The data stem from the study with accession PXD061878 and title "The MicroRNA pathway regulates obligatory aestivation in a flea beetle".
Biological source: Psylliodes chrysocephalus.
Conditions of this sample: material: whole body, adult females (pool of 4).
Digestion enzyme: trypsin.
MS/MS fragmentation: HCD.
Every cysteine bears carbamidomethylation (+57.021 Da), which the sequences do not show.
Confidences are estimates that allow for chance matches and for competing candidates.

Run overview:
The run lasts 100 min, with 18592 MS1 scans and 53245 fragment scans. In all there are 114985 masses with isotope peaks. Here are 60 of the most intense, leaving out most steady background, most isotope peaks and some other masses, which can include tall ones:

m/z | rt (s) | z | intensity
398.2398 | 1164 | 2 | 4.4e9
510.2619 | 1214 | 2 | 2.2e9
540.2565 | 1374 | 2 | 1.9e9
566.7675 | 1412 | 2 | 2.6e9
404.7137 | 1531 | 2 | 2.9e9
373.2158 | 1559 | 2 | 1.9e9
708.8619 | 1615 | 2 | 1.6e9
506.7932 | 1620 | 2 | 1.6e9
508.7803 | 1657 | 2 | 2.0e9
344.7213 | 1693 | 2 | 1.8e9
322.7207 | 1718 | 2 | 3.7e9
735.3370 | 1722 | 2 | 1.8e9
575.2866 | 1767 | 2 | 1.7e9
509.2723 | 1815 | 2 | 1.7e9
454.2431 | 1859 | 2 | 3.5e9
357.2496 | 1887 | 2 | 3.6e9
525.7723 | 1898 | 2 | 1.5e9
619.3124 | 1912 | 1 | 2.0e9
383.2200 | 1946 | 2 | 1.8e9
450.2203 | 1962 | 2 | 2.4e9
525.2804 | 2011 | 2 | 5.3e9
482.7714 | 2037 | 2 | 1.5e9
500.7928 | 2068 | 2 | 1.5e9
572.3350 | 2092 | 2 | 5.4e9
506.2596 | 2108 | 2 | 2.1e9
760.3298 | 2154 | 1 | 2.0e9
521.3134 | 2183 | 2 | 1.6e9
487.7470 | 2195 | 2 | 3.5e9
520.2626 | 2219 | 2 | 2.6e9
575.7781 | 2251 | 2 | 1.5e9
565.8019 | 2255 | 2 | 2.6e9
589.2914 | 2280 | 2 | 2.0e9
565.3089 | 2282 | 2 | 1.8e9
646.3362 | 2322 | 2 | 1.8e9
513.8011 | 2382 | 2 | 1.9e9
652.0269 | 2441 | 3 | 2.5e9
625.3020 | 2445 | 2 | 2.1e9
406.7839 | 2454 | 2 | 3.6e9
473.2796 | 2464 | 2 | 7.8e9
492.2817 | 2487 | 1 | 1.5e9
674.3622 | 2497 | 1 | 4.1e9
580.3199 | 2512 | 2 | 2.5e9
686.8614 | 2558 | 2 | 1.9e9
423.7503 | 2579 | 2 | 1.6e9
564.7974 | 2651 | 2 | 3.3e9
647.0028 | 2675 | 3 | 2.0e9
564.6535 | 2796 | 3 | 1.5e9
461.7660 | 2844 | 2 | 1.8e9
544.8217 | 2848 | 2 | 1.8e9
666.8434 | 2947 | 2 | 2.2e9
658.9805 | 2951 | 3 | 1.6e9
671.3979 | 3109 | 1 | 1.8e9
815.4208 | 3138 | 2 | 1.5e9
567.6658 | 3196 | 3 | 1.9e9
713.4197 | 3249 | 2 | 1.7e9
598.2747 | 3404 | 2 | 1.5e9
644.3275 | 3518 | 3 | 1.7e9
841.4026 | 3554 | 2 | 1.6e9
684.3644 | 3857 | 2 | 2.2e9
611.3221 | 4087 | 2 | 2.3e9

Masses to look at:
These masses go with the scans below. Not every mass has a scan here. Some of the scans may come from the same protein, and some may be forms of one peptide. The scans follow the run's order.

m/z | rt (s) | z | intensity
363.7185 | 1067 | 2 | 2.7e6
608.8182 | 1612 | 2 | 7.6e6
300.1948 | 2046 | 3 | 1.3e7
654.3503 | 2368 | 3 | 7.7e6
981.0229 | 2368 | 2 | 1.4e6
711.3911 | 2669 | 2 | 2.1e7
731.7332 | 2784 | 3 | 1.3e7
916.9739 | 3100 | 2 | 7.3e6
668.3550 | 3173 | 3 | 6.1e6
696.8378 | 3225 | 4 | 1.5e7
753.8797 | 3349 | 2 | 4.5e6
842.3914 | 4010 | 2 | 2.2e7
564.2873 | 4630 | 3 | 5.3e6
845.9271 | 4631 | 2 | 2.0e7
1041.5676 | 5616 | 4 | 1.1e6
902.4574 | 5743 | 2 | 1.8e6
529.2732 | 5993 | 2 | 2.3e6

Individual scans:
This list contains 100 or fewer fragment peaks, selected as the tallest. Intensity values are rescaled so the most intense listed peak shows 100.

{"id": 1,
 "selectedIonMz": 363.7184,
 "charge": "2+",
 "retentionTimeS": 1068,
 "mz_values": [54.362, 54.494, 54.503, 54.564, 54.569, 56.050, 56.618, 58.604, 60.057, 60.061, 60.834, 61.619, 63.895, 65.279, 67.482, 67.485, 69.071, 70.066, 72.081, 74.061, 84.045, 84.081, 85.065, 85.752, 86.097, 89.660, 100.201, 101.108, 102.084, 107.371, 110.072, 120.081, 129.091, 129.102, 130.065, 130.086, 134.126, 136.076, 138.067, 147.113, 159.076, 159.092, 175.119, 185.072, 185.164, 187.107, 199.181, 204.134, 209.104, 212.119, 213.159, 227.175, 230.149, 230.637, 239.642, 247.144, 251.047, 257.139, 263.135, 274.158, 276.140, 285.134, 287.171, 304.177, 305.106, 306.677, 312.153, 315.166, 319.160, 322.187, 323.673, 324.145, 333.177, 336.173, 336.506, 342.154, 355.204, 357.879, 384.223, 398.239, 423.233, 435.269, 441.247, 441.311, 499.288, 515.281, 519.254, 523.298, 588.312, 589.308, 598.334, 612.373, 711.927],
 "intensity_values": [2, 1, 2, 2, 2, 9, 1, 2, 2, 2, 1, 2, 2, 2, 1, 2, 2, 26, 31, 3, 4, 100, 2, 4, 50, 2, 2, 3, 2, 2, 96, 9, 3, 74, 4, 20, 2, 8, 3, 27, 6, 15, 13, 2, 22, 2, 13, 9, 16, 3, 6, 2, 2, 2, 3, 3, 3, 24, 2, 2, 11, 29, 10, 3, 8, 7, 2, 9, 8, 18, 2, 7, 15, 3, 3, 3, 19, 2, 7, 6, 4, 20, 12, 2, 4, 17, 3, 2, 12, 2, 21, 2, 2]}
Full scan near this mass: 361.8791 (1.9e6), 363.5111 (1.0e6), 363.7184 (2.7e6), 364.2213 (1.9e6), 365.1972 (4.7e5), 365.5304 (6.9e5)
ID: KTPAPGR - doubtful
Ion assignments: 70.066 immonium P; 74.061 immonium T; 84.081 immonium K-17; 101.108 a1; 175.119 y1; 230.149 b2; 355.204 prec-17^2; 398.239 b4; 598.334 y6

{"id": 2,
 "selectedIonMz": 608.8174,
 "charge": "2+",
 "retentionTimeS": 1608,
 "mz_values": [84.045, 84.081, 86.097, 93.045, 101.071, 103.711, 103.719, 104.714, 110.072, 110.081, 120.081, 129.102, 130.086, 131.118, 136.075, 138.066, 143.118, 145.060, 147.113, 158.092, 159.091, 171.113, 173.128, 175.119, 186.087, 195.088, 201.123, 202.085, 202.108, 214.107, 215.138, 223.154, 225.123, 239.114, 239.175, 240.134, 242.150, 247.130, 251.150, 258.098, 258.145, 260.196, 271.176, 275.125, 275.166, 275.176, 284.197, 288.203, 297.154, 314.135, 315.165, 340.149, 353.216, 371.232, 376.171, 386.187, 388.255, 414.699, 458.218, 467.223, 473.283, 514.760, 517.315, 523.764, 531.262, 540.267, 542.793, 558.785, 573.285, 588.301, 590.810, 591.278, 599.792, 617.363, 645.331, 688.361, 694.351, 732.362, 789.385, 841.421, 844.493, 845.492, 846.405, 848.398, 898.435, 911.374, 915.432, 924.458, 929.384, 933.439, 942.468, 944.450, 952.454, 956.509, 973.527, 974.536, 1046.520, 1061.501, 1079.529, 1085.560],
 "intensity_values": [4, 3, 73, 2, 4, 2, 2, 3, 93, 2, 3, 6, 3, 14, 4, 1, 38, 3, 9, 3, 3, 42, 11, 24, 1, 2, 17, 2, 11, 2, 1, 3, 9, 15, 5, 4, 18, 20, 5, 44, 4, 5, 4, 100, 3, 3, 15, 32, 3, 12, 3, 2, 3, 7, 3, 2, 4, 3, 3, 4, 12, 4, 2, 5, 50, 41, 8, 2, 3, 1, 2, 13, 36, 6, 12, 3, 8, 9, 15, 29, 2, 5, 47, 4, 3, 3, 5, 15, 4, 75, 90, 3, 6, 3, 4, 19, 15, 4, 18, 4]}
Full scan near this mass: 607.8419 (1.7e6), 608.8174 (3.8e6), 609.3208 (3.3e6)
ID: GILSGGSGDNAIR - confident
Ion assignments: 86.097 immonium L/I; 143.118 a2; 158.092 y1-17; 171.113 b2; 175.119 y1; 240.134 internal LSG-18; 258.145 internal LSG; 271.176 y2-17; 284.197 b3; 288.203 y2; 315.165 internal LSGG; 353.216 b4-18; 371.232 b4; 386.187 y8-18^2; 414.699 y9-18^2; 458.218 y10-18^2; 467.223 y10^2; 473.283 y4; 514.760 y11-18^2; 523.764 y11^2; 645.331 y6; 732.362 y7; 789.385 y8; 846.405 y9; 915.432 y10-18; 933.439 y10; 1046.520 y11
Likely co-fragmented peptide: LQENLTQQLK, charge 2, m/z 607.84; its peaks: 147.113 y1; 242.150 b2; 260.196 y2; 388.255 y3; 617.363 y5; 844.493 y7; 973.527 y8

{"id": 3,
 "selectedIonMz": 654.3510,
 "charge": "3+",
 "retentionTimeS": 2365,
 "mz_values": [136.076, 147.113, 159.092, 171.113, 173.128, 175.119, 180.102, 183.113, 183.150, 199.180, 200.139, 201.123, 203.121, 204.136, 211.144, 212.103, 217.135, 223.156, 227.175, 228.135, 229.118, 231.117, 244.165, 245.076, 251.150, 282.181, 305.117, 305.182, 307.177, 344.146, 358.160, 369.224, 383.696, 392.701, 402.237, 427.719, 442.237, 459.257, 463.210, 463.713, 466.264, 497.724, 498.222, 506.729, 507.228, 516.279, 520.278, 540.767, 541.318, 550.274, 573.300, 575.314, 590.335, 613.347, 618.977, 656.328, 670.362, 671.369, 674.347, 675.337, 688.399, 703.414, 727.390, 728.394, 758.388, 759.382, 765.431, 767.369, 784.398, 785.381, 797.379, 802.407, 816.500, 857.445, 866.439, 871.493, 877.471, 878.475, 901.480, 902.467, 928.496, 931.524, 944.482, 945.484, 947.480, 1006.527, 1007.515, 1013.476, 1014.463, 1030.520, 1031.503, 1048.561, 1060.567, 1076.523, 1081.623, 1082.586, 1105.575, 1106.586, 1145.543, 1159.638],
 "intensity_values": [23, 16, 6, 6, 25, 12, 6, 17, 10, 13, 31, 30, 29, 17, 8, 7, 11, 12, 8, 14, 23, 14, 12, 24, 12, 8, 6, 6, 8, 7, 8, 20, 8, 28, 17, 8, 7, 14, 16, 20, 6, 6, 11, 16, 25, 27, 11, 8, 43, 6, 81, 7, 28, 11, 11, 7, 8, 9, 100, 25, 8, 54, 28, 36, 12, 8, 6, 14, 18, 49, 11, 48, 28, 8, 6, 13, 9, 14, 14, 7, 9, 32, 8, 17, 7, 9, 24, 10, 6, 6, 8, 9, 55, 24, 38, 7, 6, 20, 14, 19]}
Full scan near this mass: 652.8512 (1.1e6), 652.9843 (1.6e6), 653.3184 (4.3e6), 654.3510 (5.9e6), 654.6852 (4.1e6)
ID: KYGAGLLIDEVQTGGGPTGK - confident
Ion assignments: 136.076 immonium Y; 147.113 y1; 171.113 internal GL; 199.180 internal LL-28; 200.139 internal VQ-28; 201.123 internal ID-28; 204.136 y2; 212.103 internal GGP; 227.175 internal LL; 228.135 internal VQ; 229.118 internal ID; 245.076 internal DE; 305.182 y3; 344.146 internal DEV; 358.160 internal IDE; 392.701 y9-18^2; 402.237 y4; 459.257 y5; 466.264 b9^2; 516.279 y6; 573.300 y7; 590.335 b6; 674.347 y8; 703.414 b7; 784.398 y9-18; 785.381 y9-17; 802.407 y9; 816.500 b8; 901.480 y10; 931.524 b9; 1030.520 y11; 1060.567 b10; 1145.543 y12; 1159.638 b11

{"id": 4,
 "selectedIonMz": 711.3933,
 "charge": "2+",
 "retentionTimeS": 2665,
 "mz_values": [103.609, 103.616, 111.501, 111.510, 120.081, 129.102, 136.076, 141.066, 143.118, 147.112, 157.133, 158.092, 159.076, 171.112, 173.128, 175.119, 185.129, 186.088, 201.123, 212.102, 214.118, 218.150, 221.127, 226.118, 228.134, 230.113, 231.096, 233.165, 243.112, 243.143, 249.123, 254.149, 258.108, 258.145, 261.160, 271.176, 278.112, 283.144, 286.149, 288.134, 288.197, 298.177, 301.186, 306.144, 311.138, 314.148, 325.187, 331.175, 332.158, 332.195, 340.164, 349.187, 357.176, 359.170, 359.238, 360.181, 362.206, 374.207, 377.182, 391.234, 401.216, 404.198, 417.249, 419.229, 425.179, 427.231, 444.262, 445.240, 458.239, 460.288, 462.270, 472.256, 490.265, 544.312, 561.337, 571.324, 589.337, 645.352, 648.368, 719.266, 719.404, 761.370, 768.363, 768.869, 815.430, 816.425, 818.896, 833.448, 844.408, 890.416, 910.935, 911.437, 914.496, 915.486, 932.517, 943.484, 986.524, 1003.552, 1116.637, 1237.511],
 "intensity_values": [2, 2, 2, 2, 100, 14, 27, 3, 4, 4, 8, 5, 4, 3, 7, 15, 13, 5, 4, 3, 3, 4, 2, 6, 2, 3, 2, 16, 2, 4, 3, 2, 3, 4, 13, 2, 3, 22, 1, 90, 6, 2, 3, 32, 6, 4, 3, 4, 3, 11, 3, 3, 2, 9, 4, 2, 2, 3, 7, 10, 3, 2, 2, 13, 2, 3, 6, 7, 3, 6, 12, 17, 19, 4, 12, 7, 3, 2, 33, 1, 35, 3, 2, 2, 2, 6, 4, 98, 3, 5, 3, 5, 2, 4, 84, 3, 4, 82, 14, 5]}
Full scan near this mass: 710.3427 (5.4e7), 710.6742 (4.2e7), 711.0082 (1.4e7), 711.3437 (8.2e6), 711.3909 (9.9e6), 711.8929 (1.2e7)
ID: GTFLAVNASTTALR - confident
Ion assignments: 120.081 immonium F; 141.066 b2-18; 143.118 internal AV-28; 157.133 internal LA-28; 158.092 y1-17; 159.076 b2; 171.112 internal AV; 175.119 y1; 185.129 internal LA; 186.088 internal NA; 214.118 internal VN; 221.127 internal TF-28; 233.165 internal FL-28; 249.123 internal TF; 261.160 internal FL; 271.176 y2-17; 288.134 b3-18; 306.144 b3; 332.195 internal FLA; 359.238 y3; 362.206 internal TFL; 391.234 a4; 401.216 b4-18; 419.229 b4; 460.288 y4; 462.270 a5; 472.256 b5-18; 490.265 b5; 544.312 y5-17; 561.337 y5; 571.324 b6-18; 589.337 b6; 648.368 y6; 719.404 y7; 815.430 y8-18; 816.425 y8-17; 833.448 y8; 915.486 y9-17; 932.517 y9; 986.524 y10-17; 1003.552 y10; 1116.637 y11

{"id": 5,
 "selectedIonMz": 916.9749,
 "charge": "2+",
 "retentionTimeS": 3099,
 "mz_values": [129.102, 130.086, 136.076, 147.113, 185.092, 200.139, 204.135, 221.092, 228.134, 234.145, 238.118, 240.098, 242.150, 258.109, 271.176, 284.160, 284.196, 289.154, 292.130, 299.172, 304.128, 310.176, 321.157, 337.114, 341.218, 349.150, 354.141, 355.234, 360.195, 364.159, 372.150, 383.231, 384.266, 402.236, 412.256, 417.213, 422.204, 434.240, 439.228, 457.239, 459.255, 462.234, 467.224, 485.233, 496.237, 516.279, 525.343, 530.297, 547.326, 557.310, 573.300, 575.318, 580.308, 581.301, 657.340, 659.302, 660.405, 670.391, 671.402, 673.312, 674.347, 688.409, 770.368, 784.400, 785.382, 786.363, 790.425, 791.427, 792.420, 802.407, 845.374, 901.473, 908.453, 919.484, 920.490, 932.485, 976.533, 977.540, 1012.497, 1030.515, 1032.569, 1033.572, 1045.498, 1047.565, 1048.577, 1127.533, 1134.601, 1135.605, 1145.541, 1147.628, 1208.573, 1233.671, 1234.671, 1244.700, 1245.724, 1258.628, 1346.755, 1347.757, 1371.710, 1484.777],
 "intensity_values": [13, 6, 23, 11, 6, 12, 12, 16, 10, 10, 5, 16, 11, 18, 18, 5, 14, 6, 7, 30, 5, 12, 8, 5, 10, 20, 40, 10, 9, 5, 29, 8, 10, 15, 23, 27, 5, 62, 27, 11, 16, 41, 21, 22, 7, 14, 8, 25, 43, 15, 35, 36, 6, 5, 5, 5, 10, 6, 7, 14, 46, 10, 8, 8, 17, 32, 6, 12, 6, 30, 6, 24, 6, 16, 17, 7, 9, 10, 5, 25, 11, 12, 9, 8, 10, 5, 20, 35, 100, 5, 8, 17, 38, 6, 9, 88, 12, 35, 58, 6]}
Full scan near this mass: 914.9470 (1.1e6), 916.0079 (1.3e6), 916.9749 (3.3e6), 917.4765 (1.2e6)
Compared with scan 3, this peptide measures about 128.10 Da lighter. Shared peaks include that scan's y5, y6, y7, y8, y9, y10, y11 and y12. Moved by the same mass: that scan's b6 to 462.234 (b5 here), b7 to 575.318 (b6 here), b8 to 688.409 (b7 here).
ID: YGAGLLIDEVQTGGGPTGK - confident
Ion assignments: 129.102 y1-18; 130.086 y1-17; 136.076 immonium Y; 147.113 y1; 200.139 internal VQ-28; 204.135 y2; 221.092 b2; 228.134 internal VQ; 242.150 internal AGL; 284.196 internal GLL; 292.130 b3; 299.172 internal GAGL; 321.157 a4; 349.150 b4; 355.234 internal AGLL; 402.236 y4; 434.240 a5; 459.255 y5; 462.234 b5; 516.279 y6; 547.326 a6; 557.310 b6-18; 573.300 y7; 575.318 b6; 660.405 a7; 670.391 b7-18; 674.347 y8; 688.409 b7; 784.400 y9-18; 785.382 y9-17; 802.407 y9; 901.473 y10; 908.453 prec-17^2; 1012.497 y11-18; 1030.515 y11; 1127.533 y12-18; 1145.541 y12; 1258.628 y13; 1371.710 y14

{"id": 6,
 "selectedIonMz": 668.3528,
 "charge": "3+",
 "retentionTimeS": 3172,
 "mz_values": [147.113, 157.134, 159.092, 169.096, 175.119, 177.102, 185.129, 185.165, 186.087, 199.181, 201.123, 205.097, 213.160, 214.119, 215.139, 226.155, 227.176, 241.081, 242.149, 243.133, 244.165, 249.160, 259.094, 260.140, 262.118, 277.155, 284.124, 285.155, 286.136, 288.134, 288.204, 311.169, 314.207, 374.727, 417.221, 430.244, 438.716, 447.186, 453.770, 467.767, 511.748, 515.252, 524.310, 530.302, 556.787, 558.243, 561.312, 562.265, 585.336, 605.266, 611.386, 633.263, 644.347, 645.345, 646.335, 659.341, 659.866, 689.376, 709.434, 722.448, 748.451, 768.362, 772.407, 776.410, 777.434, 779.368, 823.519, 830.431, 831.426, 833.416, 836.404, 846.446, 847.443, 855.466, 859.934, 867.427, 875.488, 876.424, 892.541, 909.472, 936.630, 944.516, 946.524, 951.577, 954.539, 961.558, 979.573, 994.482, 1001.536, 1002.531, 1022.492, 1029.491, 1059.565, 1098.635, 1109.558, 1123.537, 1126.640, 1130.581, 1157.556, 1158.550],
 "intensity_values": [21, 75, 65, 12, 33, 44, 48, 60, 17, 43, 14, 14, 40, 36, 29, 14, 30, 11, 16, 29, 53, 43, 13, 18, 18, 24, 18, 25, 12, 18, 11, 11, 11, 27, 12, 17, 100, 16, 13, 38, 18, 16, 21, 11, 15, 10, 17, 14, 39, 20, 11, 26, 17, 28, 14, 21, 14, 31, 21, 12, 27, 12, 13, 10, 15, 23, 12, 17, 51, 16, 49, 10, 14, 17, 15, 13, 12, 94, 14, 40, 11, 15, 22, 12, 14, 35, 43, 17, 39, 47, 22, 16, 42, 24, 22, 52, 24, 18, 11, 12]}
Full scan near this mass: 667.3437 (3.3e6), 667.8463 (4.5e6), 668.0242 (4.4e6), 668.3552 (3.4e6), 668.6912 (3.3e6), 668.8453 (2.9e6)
ID: ALVNRPALGSFPGEYWPK as its M+1 isotope - fairly confident
Ion assignments: 147.113 y1; 157.134 a2; 159.092 immonium W; 185.129 b2; 226.155 y2-18; 242.149 internal ALG; 244.165 y2; 284.124 internal PGE; 430.244 y3; 438.716 y7^2; 447.186 internal PGEY; 633.263 internal PGEYW; 644.347 y17^3; 779.368 y6; 859.934 y15^2; 876.424 y7; 892.541 b9; 909.472 y16^2; 951.577 a10; 961.558 b10-18; 979.573 b10; 1001.536 prec^2; 1098.635 a11; 1126.640 b11

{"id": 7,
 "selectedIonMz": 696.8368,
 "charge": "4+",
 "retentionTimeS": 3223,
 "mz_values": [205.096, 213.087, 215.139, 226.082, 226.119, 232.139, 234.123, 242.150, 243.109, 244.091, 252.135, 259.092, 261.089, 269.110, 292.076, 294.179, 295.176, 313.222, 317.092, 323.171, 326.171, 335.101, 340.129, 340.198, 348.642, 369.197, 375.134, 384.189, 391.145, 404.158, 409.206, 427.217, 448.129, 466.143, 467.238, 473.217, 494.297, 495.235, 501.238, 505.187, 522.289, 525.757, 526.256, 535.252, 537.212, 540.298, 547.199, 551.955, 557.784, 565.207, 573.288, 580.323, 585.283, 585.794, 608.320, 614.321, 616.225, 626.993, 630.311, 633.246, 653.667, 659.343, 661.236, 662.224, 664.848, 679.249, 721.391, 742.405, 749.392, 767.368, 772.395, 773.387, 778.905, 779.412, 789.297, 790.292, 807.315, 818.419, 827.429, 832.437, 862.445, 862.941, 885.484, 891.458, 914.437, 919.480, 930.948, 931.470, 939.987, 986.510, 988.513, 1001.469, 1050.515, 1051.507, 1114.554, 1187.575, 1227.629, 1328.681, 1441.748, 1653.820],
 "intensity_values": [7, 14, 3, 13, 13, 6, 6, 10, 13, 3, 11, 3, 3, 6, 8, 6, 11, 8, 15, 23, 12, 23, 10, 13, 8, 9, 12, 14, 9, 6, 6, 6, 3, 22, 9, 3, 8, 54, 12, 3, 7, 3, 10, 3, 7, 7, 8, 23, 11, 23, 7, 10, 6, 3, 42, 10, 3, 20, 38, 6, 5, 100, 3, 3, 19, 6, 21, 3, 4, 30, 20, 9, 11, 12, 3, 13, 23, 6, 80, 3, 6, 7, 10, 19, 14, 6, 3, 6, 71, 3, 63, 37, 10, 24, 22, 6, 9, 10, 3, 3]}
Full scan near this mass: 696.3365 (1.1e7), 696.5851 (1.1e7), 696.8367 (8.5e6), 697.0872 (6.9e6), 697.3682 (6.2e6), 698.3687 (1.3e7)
ID: SSCMVNQPPGAPDLTLLSFHGGFHGR as its M+2 isotope - confident
Ion assignments: 205.096 internal GF; 213.087 internal PD; 215.139 internal LT; 226.119 internal QP; 232.139 y2; 243.109 internal NQ; 252.135 internal PPG; 292.076 internal CM; 317.092 b3-18; 323.171 internal QPP; 326.171 internal PDL; 335.101 b3; 369.197 y3; 384.189 y7^2; 391.145 internal CMV; 427.217 internal PDLT; 448.129 b4-18; 466.143 b4; 473.217 internal MVNQ; 501.238 y9^2; 505.187 internal CMVN; 535.252 internal PPGAPD; 537.212 a5; 547.199 b5-18; 551.955 y15^3; 557.784 y10^2; 565.207 b5; 573.288 y5; 614.321 y11^2; 626.993 y18^3; 630.311 y6; 659.343 y19^3; 661.236 b6-18; 662.224 b6-17; 664.848 y12^2; 679.249 b6; 721.391 y13^2; 767.368 y7; 778.905 y14^2; 779.412 y14^2 13C; 789.297 b7-18; 790.292 b7-17; 807.315 b7; 818.419 y15-18^2; 827.429 y15^2; 862.941 y16^2; 891.458 y17^2; 914.437 y8; 931.470 y18-17^2; 939.987 y18^2; 988.513 y19^2; 1001.469 y9; 1114.554 y10; 1227.629 y11; 1328.681 y12; 1441.748 y13

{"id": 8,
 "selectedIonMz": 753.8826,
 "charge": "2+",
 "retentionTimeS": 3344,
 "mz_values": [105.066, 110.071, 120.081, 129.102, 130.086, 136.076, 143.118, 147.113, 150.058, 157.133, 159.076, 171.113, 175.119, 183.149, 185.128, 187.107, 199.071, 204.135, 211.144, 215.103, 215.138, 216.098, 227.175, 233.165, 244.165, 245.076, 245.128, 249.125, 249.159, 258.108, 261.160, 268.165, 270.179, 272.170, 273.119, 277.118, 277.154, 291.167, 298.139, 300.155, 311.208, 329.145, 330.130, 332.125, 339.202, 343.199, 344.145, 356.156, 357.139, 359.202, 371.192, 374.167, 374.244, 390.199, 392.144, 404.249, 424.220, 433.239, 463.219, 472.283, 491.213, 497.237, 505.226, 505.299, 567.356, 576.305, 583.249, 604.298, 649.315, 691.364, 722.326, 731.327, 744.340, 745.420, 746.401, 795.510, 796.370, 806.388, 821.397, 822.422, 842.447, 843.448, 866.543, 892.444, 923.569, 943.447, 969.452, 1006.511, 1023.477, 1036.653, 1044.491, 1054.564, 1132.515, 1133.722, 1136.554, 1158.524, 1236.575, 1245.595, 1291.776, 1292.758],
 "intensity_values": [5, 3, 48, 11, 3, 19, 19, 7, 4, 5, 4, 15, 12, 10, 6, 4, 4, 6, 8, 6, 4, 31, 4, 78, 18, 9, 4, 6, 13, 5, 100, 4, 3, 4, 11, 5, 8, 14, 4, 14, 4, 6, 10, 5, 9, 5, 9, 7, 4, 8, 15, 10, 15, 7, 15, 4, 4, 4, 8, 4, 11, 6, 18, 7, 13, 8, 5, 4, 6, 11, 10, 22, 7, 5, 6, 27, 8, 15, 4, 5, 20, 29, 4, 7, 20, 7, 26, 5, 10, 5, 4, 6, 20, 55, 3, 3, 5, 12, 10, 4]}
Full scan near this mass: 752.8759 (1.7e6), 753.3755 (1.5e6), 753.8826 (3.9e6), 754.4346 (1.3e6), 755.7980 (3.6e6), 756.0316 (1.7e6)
ID: LFLYYDGETISGK as its M+1 isotope - confident
Ion assignments: 120.081 immonium F; 129.102 y1-18; 130.086 y1-17; 136.076 immonium Y; 147.113 y1; 187.107 y2-17; 204.135 y2; 233.165 a2; 261.160 b2; 291.167 y3; 374.244 b3; 404.249 y4; 424.220 internal FLY; 505.299 y5; 691.364 y7; 806.388 y8; 969.452 y9; 1132.515 y10; 1245.595 y11

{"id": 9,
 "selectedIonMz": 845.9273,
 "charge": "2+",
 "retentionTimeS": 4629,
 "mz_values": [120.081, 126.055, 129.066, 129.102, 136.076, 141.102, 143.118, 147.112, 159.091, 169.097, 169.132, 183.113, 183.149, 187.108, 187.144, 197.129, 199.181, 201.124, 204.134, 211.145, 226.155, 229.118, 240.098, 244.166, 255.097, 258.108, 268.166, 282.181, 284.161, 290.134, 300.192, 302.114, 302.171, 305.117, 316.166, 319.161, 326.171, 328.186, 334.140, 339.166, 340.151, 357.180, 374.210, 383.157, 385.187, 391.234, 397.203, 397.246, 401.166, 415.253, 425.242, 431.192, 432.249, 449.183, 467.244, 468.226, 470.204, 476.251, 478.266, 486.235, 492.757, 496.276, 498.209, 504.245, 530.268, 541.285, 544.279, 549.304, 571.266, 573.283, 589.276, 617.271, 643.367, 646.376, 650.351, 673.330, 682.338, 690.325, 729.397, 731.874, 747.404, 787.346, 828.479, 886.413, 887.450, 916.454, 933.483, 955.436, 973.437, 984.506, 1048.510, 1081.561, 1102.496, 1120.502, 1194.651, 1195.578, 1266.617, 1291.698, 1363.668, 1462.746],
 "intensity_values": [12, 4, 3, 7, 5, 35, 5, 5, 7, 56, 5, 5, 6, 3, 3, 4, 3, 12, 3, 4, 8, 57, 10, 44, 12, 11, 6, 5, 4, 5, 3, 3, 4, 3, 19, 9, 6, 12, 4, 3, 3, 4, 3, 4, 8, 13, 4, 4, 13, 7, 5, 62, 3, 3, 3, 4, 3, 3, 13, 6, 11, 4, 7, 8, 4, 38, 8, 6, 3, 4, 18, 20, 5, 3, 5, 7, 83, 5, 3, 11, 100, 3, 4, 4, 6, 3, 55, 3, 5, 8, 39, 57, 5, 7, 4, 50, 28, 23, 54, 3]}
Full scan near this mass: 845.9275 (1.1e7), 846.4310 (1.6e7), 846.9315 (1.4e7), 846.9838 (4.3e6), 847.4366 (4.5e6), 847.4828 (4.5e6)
ID: LDVPAFDWPTASFPK - confident
Ion assignments: 120.081 immonium F; 129.102 y1-18; 141.102 internal PA-28; 147.112 y1; 159.091 immonium W; 169.097 internal PA; 169.132 internal VP-28; 197.129 internal VP; 201.124 a2; 226.155 y2-18; 229.118 b2; 244.166 y2; 268.166 internal VPA; 300.192 a3; 302.114 internal DW; 316.166 internal PAF; 328.186 b3; 334.140 internal AFD; 374.210 y7^2; 385.187 internal WPT; 391.234 y3; 397.246 a4; 425.242 b4; 431.192 internal PAFD; 449.183 internal FDW; 467.244 y8^2; 478.266 y4; 496.276 b5; 504.245 internal PTASF; 549.304 y5; 617.271 internal PAFDW; 650.351 y6; 673.330 y12-18^2; 682.338 y12^2; 729.397 y7-18; 731.874 y13^2; 747.404 y7; 916.454 y8-17; 933.483 y8; 1048.510 y9; 1195.578 y10; 1266.617 y11; 1363.668 y12; 1462.746 y13

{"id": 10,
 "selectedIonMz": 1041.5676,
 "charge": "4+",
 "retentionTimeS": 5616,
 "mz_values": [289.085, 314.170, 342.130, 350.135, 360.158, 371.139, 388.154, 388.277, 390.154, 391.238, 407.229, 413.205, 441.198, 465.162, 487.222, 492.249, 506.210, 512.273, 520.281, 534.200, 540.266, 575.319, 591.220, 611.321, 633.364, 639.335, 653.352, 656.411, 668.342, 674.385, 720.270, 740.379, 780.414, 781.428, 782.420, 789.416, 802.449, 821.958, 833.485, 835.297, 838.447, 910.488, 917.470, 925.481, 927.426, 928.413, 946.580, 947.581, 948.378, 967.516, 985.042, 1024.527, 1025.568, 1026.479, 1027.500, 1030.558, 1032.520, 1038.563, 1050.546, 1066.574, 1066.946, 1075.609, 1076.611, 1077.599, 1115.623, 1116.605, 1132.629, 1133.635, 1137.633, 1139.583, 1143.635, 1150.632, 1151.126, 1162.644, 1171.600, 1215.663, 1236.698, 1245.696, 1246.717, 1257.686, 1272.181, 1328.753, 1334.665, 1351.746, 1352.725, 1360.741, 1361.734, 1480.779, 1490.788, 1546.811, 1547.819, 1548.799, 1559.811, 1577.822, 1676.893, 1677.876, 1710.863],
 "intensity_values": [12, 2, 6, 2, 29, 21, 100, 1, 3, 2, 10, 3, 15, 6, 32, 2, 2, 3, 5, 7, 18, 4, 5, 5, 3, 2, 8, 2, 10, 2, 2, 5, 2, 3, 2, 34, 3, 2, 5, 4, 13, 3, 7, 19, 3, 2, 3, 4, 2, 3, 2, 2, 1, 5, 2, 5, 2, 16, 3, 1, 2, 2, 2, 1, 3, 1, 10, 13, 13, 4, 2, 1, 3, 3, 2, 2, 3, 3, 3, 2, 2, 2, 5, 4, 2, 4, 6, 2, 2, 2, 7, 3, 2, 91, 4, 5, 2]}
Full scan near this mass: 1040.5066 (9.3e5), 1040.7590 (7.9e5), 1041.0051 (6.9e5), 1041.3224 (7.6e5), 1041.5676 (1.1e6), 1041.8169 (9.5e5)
ID: IYNTWLGDPGKLFLLEAFLDVLKQQNLLDQVNSVGAK as its M+3 isotope - tentative; or IYNTWLGDPGKLFLLEAFLDVLKQ(+0.98)QNLLDQVNSVGAK as its M+2 isotope - doubtful; or IYNTWLGDPGKLFLLEAFLDVLKQQ(+0.98)NLLDQVNSVGAK as its M+2 isotope - doubtful
Ion assignments for the first candidate: 492.249 b4; 575.319 y6; 674.385 y7; 802.449 y8; 917.470 y9; 985.042 y18^2; 1030.558 y10; 1143.635 y11; 1150.632 y21^2; 1151.126 y21^2 13C; 1257.686 y12; 1676.893 y31-17^2

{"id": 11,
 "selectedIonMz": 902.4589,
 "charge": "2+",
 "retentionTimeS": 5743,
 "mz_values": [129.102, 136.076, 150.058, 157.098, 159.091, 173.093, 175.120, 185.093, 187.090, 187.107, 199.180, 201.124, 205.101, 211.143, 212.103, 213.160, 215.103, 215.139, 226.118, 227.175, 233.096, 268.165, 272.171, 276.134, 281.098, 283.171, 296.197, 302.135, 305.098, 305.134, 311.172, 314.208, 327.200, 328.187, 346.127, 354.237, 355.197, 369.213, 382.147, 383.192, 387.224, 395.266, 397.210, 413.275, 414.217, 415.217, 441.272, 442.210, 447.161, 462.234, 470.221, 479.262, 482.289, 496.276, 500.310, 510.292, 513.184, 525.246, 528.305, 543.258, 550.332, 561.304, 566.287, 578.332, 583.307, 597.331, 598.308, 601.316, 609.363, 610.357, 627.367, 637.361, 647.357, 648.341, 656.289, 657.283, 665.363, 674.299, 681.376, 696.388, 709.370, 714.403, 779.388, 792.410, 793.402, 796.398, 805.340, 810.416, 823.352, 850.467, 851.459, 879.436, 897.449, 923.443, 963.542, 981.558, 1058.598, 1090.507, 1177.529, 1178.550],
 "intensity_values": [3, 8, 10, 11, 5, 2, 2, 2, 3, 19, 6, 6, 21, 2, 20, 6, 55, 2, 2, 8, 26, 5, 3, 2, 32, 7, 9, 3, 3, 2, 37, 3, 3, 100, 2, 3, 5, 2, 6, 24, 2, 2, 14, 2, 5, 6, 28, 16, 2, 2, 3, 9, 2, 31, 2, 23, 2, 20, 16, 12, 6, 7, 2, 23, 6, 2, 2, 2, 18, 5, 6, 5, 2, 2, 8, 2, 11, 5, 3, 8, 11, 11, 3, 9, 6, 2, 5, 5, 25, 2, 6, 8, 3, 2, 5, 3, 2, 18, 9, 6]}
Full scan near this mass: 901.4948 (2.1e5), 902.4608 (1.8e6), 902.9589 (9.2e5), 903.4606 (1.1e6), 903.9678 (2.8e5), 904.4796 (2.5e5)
ID: DVLLSVSPGLPNVMTMM - confident
Ion assignments: 150.058 y1; 157.098 internal SP-28; 185.093 internal SP; 187.107 a2; 199.180 internal LL-28; 201.124 internal LS; 205.101 internal MT-28; 211.143 internal LP; 212.103 internal PN; 213.160 internal VL; 215.103 b2; 227.175 internal LL; 233.096 internal MT; 268.165 internal PGL; 281.098 y2; 296.197 internal LLS-18; 311.172 internal PNV; 314.208 internal LLS; 328.187 b3; 355.197 internal SPGL; 382.147 y3; 387.224 internal LSVS; 413.275 a4; 441.272 b4; 442.210 internal PNVM; 479.262 internal PGLPN; 500.310 a5; 510.292 b5-18; 513.184 y4; 528.305 b5; 543.258 internal PNVMT; 578.332 internal PGLPNV; 609.363 b6-18; 627.367 b6; 674.299 internal PNVMTM; 696.388 b7-18; 714.403 b7; 805.340 y7-18; 823.352 y7; 850.467 b9-18; 963.542 b10-18; 981.558 b10; 1090.507 y10; 1177.529 y11

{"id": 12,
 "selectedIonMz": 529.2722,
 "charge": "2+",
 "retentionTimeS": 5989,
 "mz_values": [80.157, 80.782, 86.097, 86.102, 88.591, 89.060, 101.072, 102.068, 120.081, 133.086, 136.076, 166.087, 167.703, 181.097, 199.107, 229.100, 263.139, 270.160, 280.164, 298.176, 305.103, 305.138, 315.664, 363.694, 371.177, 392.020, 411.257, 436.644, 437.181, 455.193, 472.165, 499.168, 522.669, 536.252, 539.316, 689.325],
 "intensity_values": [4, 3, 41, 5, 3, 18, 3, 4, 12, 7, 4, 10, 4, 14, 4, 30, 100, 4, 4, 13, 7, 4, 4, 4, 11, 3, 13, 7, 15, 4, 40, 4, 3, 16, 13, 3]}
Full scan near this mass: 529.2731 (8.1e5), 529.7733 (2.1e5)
ID: unknown

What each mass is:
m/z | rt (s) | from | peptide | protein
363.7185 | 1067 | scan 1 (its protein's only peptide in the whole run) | KTPAPGR (only a guess) | ITIH4 of Bos taurus, a contaminant, if the peptide is right (rests on one peptide)
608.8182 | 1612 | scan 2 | GILSGGSGDNAIR | (S)-3-amino-2-methylpropionate transaminase (A0A9P0D638)
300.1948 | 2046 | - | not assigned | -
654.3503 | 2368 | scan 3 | KYGAGLLIDEVQTGGGPTGK | (S)-3-amino-2-methylpropionate transaminase (A0A9P0D638)
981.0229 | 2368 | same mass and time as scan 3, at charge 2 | KYGAGLLIDEVQTGGGPTGK | (S)-3-amino-2-methylpropionate transaminase (A0A9P0D638)
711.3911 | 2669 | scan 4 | GTFLAVNASTTALR | (S)-3-amino-2-methylpropionate transaminase (A0A9P0D638)
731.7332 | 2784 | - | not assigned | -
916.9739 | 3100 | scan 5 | YGAGLLIDEVQTGGGPTGK | (S)-3-amino-2-methylpropionate transaminase (A0A9P0D638)
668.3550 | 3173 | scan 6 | ALVNRPALGSFPGEYWPK as its M+1 isotope | (S)-3-amino-2-methylpropionate transaminase (A0A9P0D638)
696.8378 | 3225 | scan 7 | SSCMVNQPPGAPDLTLLSFHGGFHGR as its M+2 isotope | (S)-3-amino-2-methylpropionate transaminase (A0A9P0D638)
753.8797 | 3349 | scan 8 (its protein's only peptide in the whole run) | LFLYYDGETISGK as its M+1 isotope | Vacuolar protein sorting-associated protein 26 (A0A9P0CKE2) (rests on one peptide)
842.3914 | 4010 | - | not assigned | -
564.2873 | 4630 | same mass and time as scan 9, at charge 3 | LDVPAFDWPTASFPK | (S)-3-amino-2-methylpropionate transaminase (A0A9P0D638)
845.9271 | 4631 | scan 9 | LDVPAFDWPTASFPK | (S)-3-amino-2-methylpropionate transaminase (A0A9P0D638)
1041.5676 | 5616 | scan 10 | IYNTWLGDPGKLFLLEAFLDVLKQQNLLDQVNSVGAK as its M+3 isotope (uncertain) | (S)-3-amino-2-methylpropionate transaminase (A0A9P0D638)
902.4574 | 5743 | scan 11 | DVLLSVSPGLPNVMTMM | (S)-3-amino-2-methylpropionate transaminase (A0A9P0D638)
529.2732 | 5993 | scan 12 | not assigned | -

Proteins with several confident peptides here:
- Scans 2, 3, 4, 5, 6, 7, 9, 10 and 11: 9 peptides of (S)-3-amino-2-methylpropionate transaminase (PSYICH_LOCUS11877, A0A9P0D638). These scans cover residues 114-131, 135-151, 185-210, 226-240, 308-327, 368-404, 427-440 and 451-463 of its 490 residues.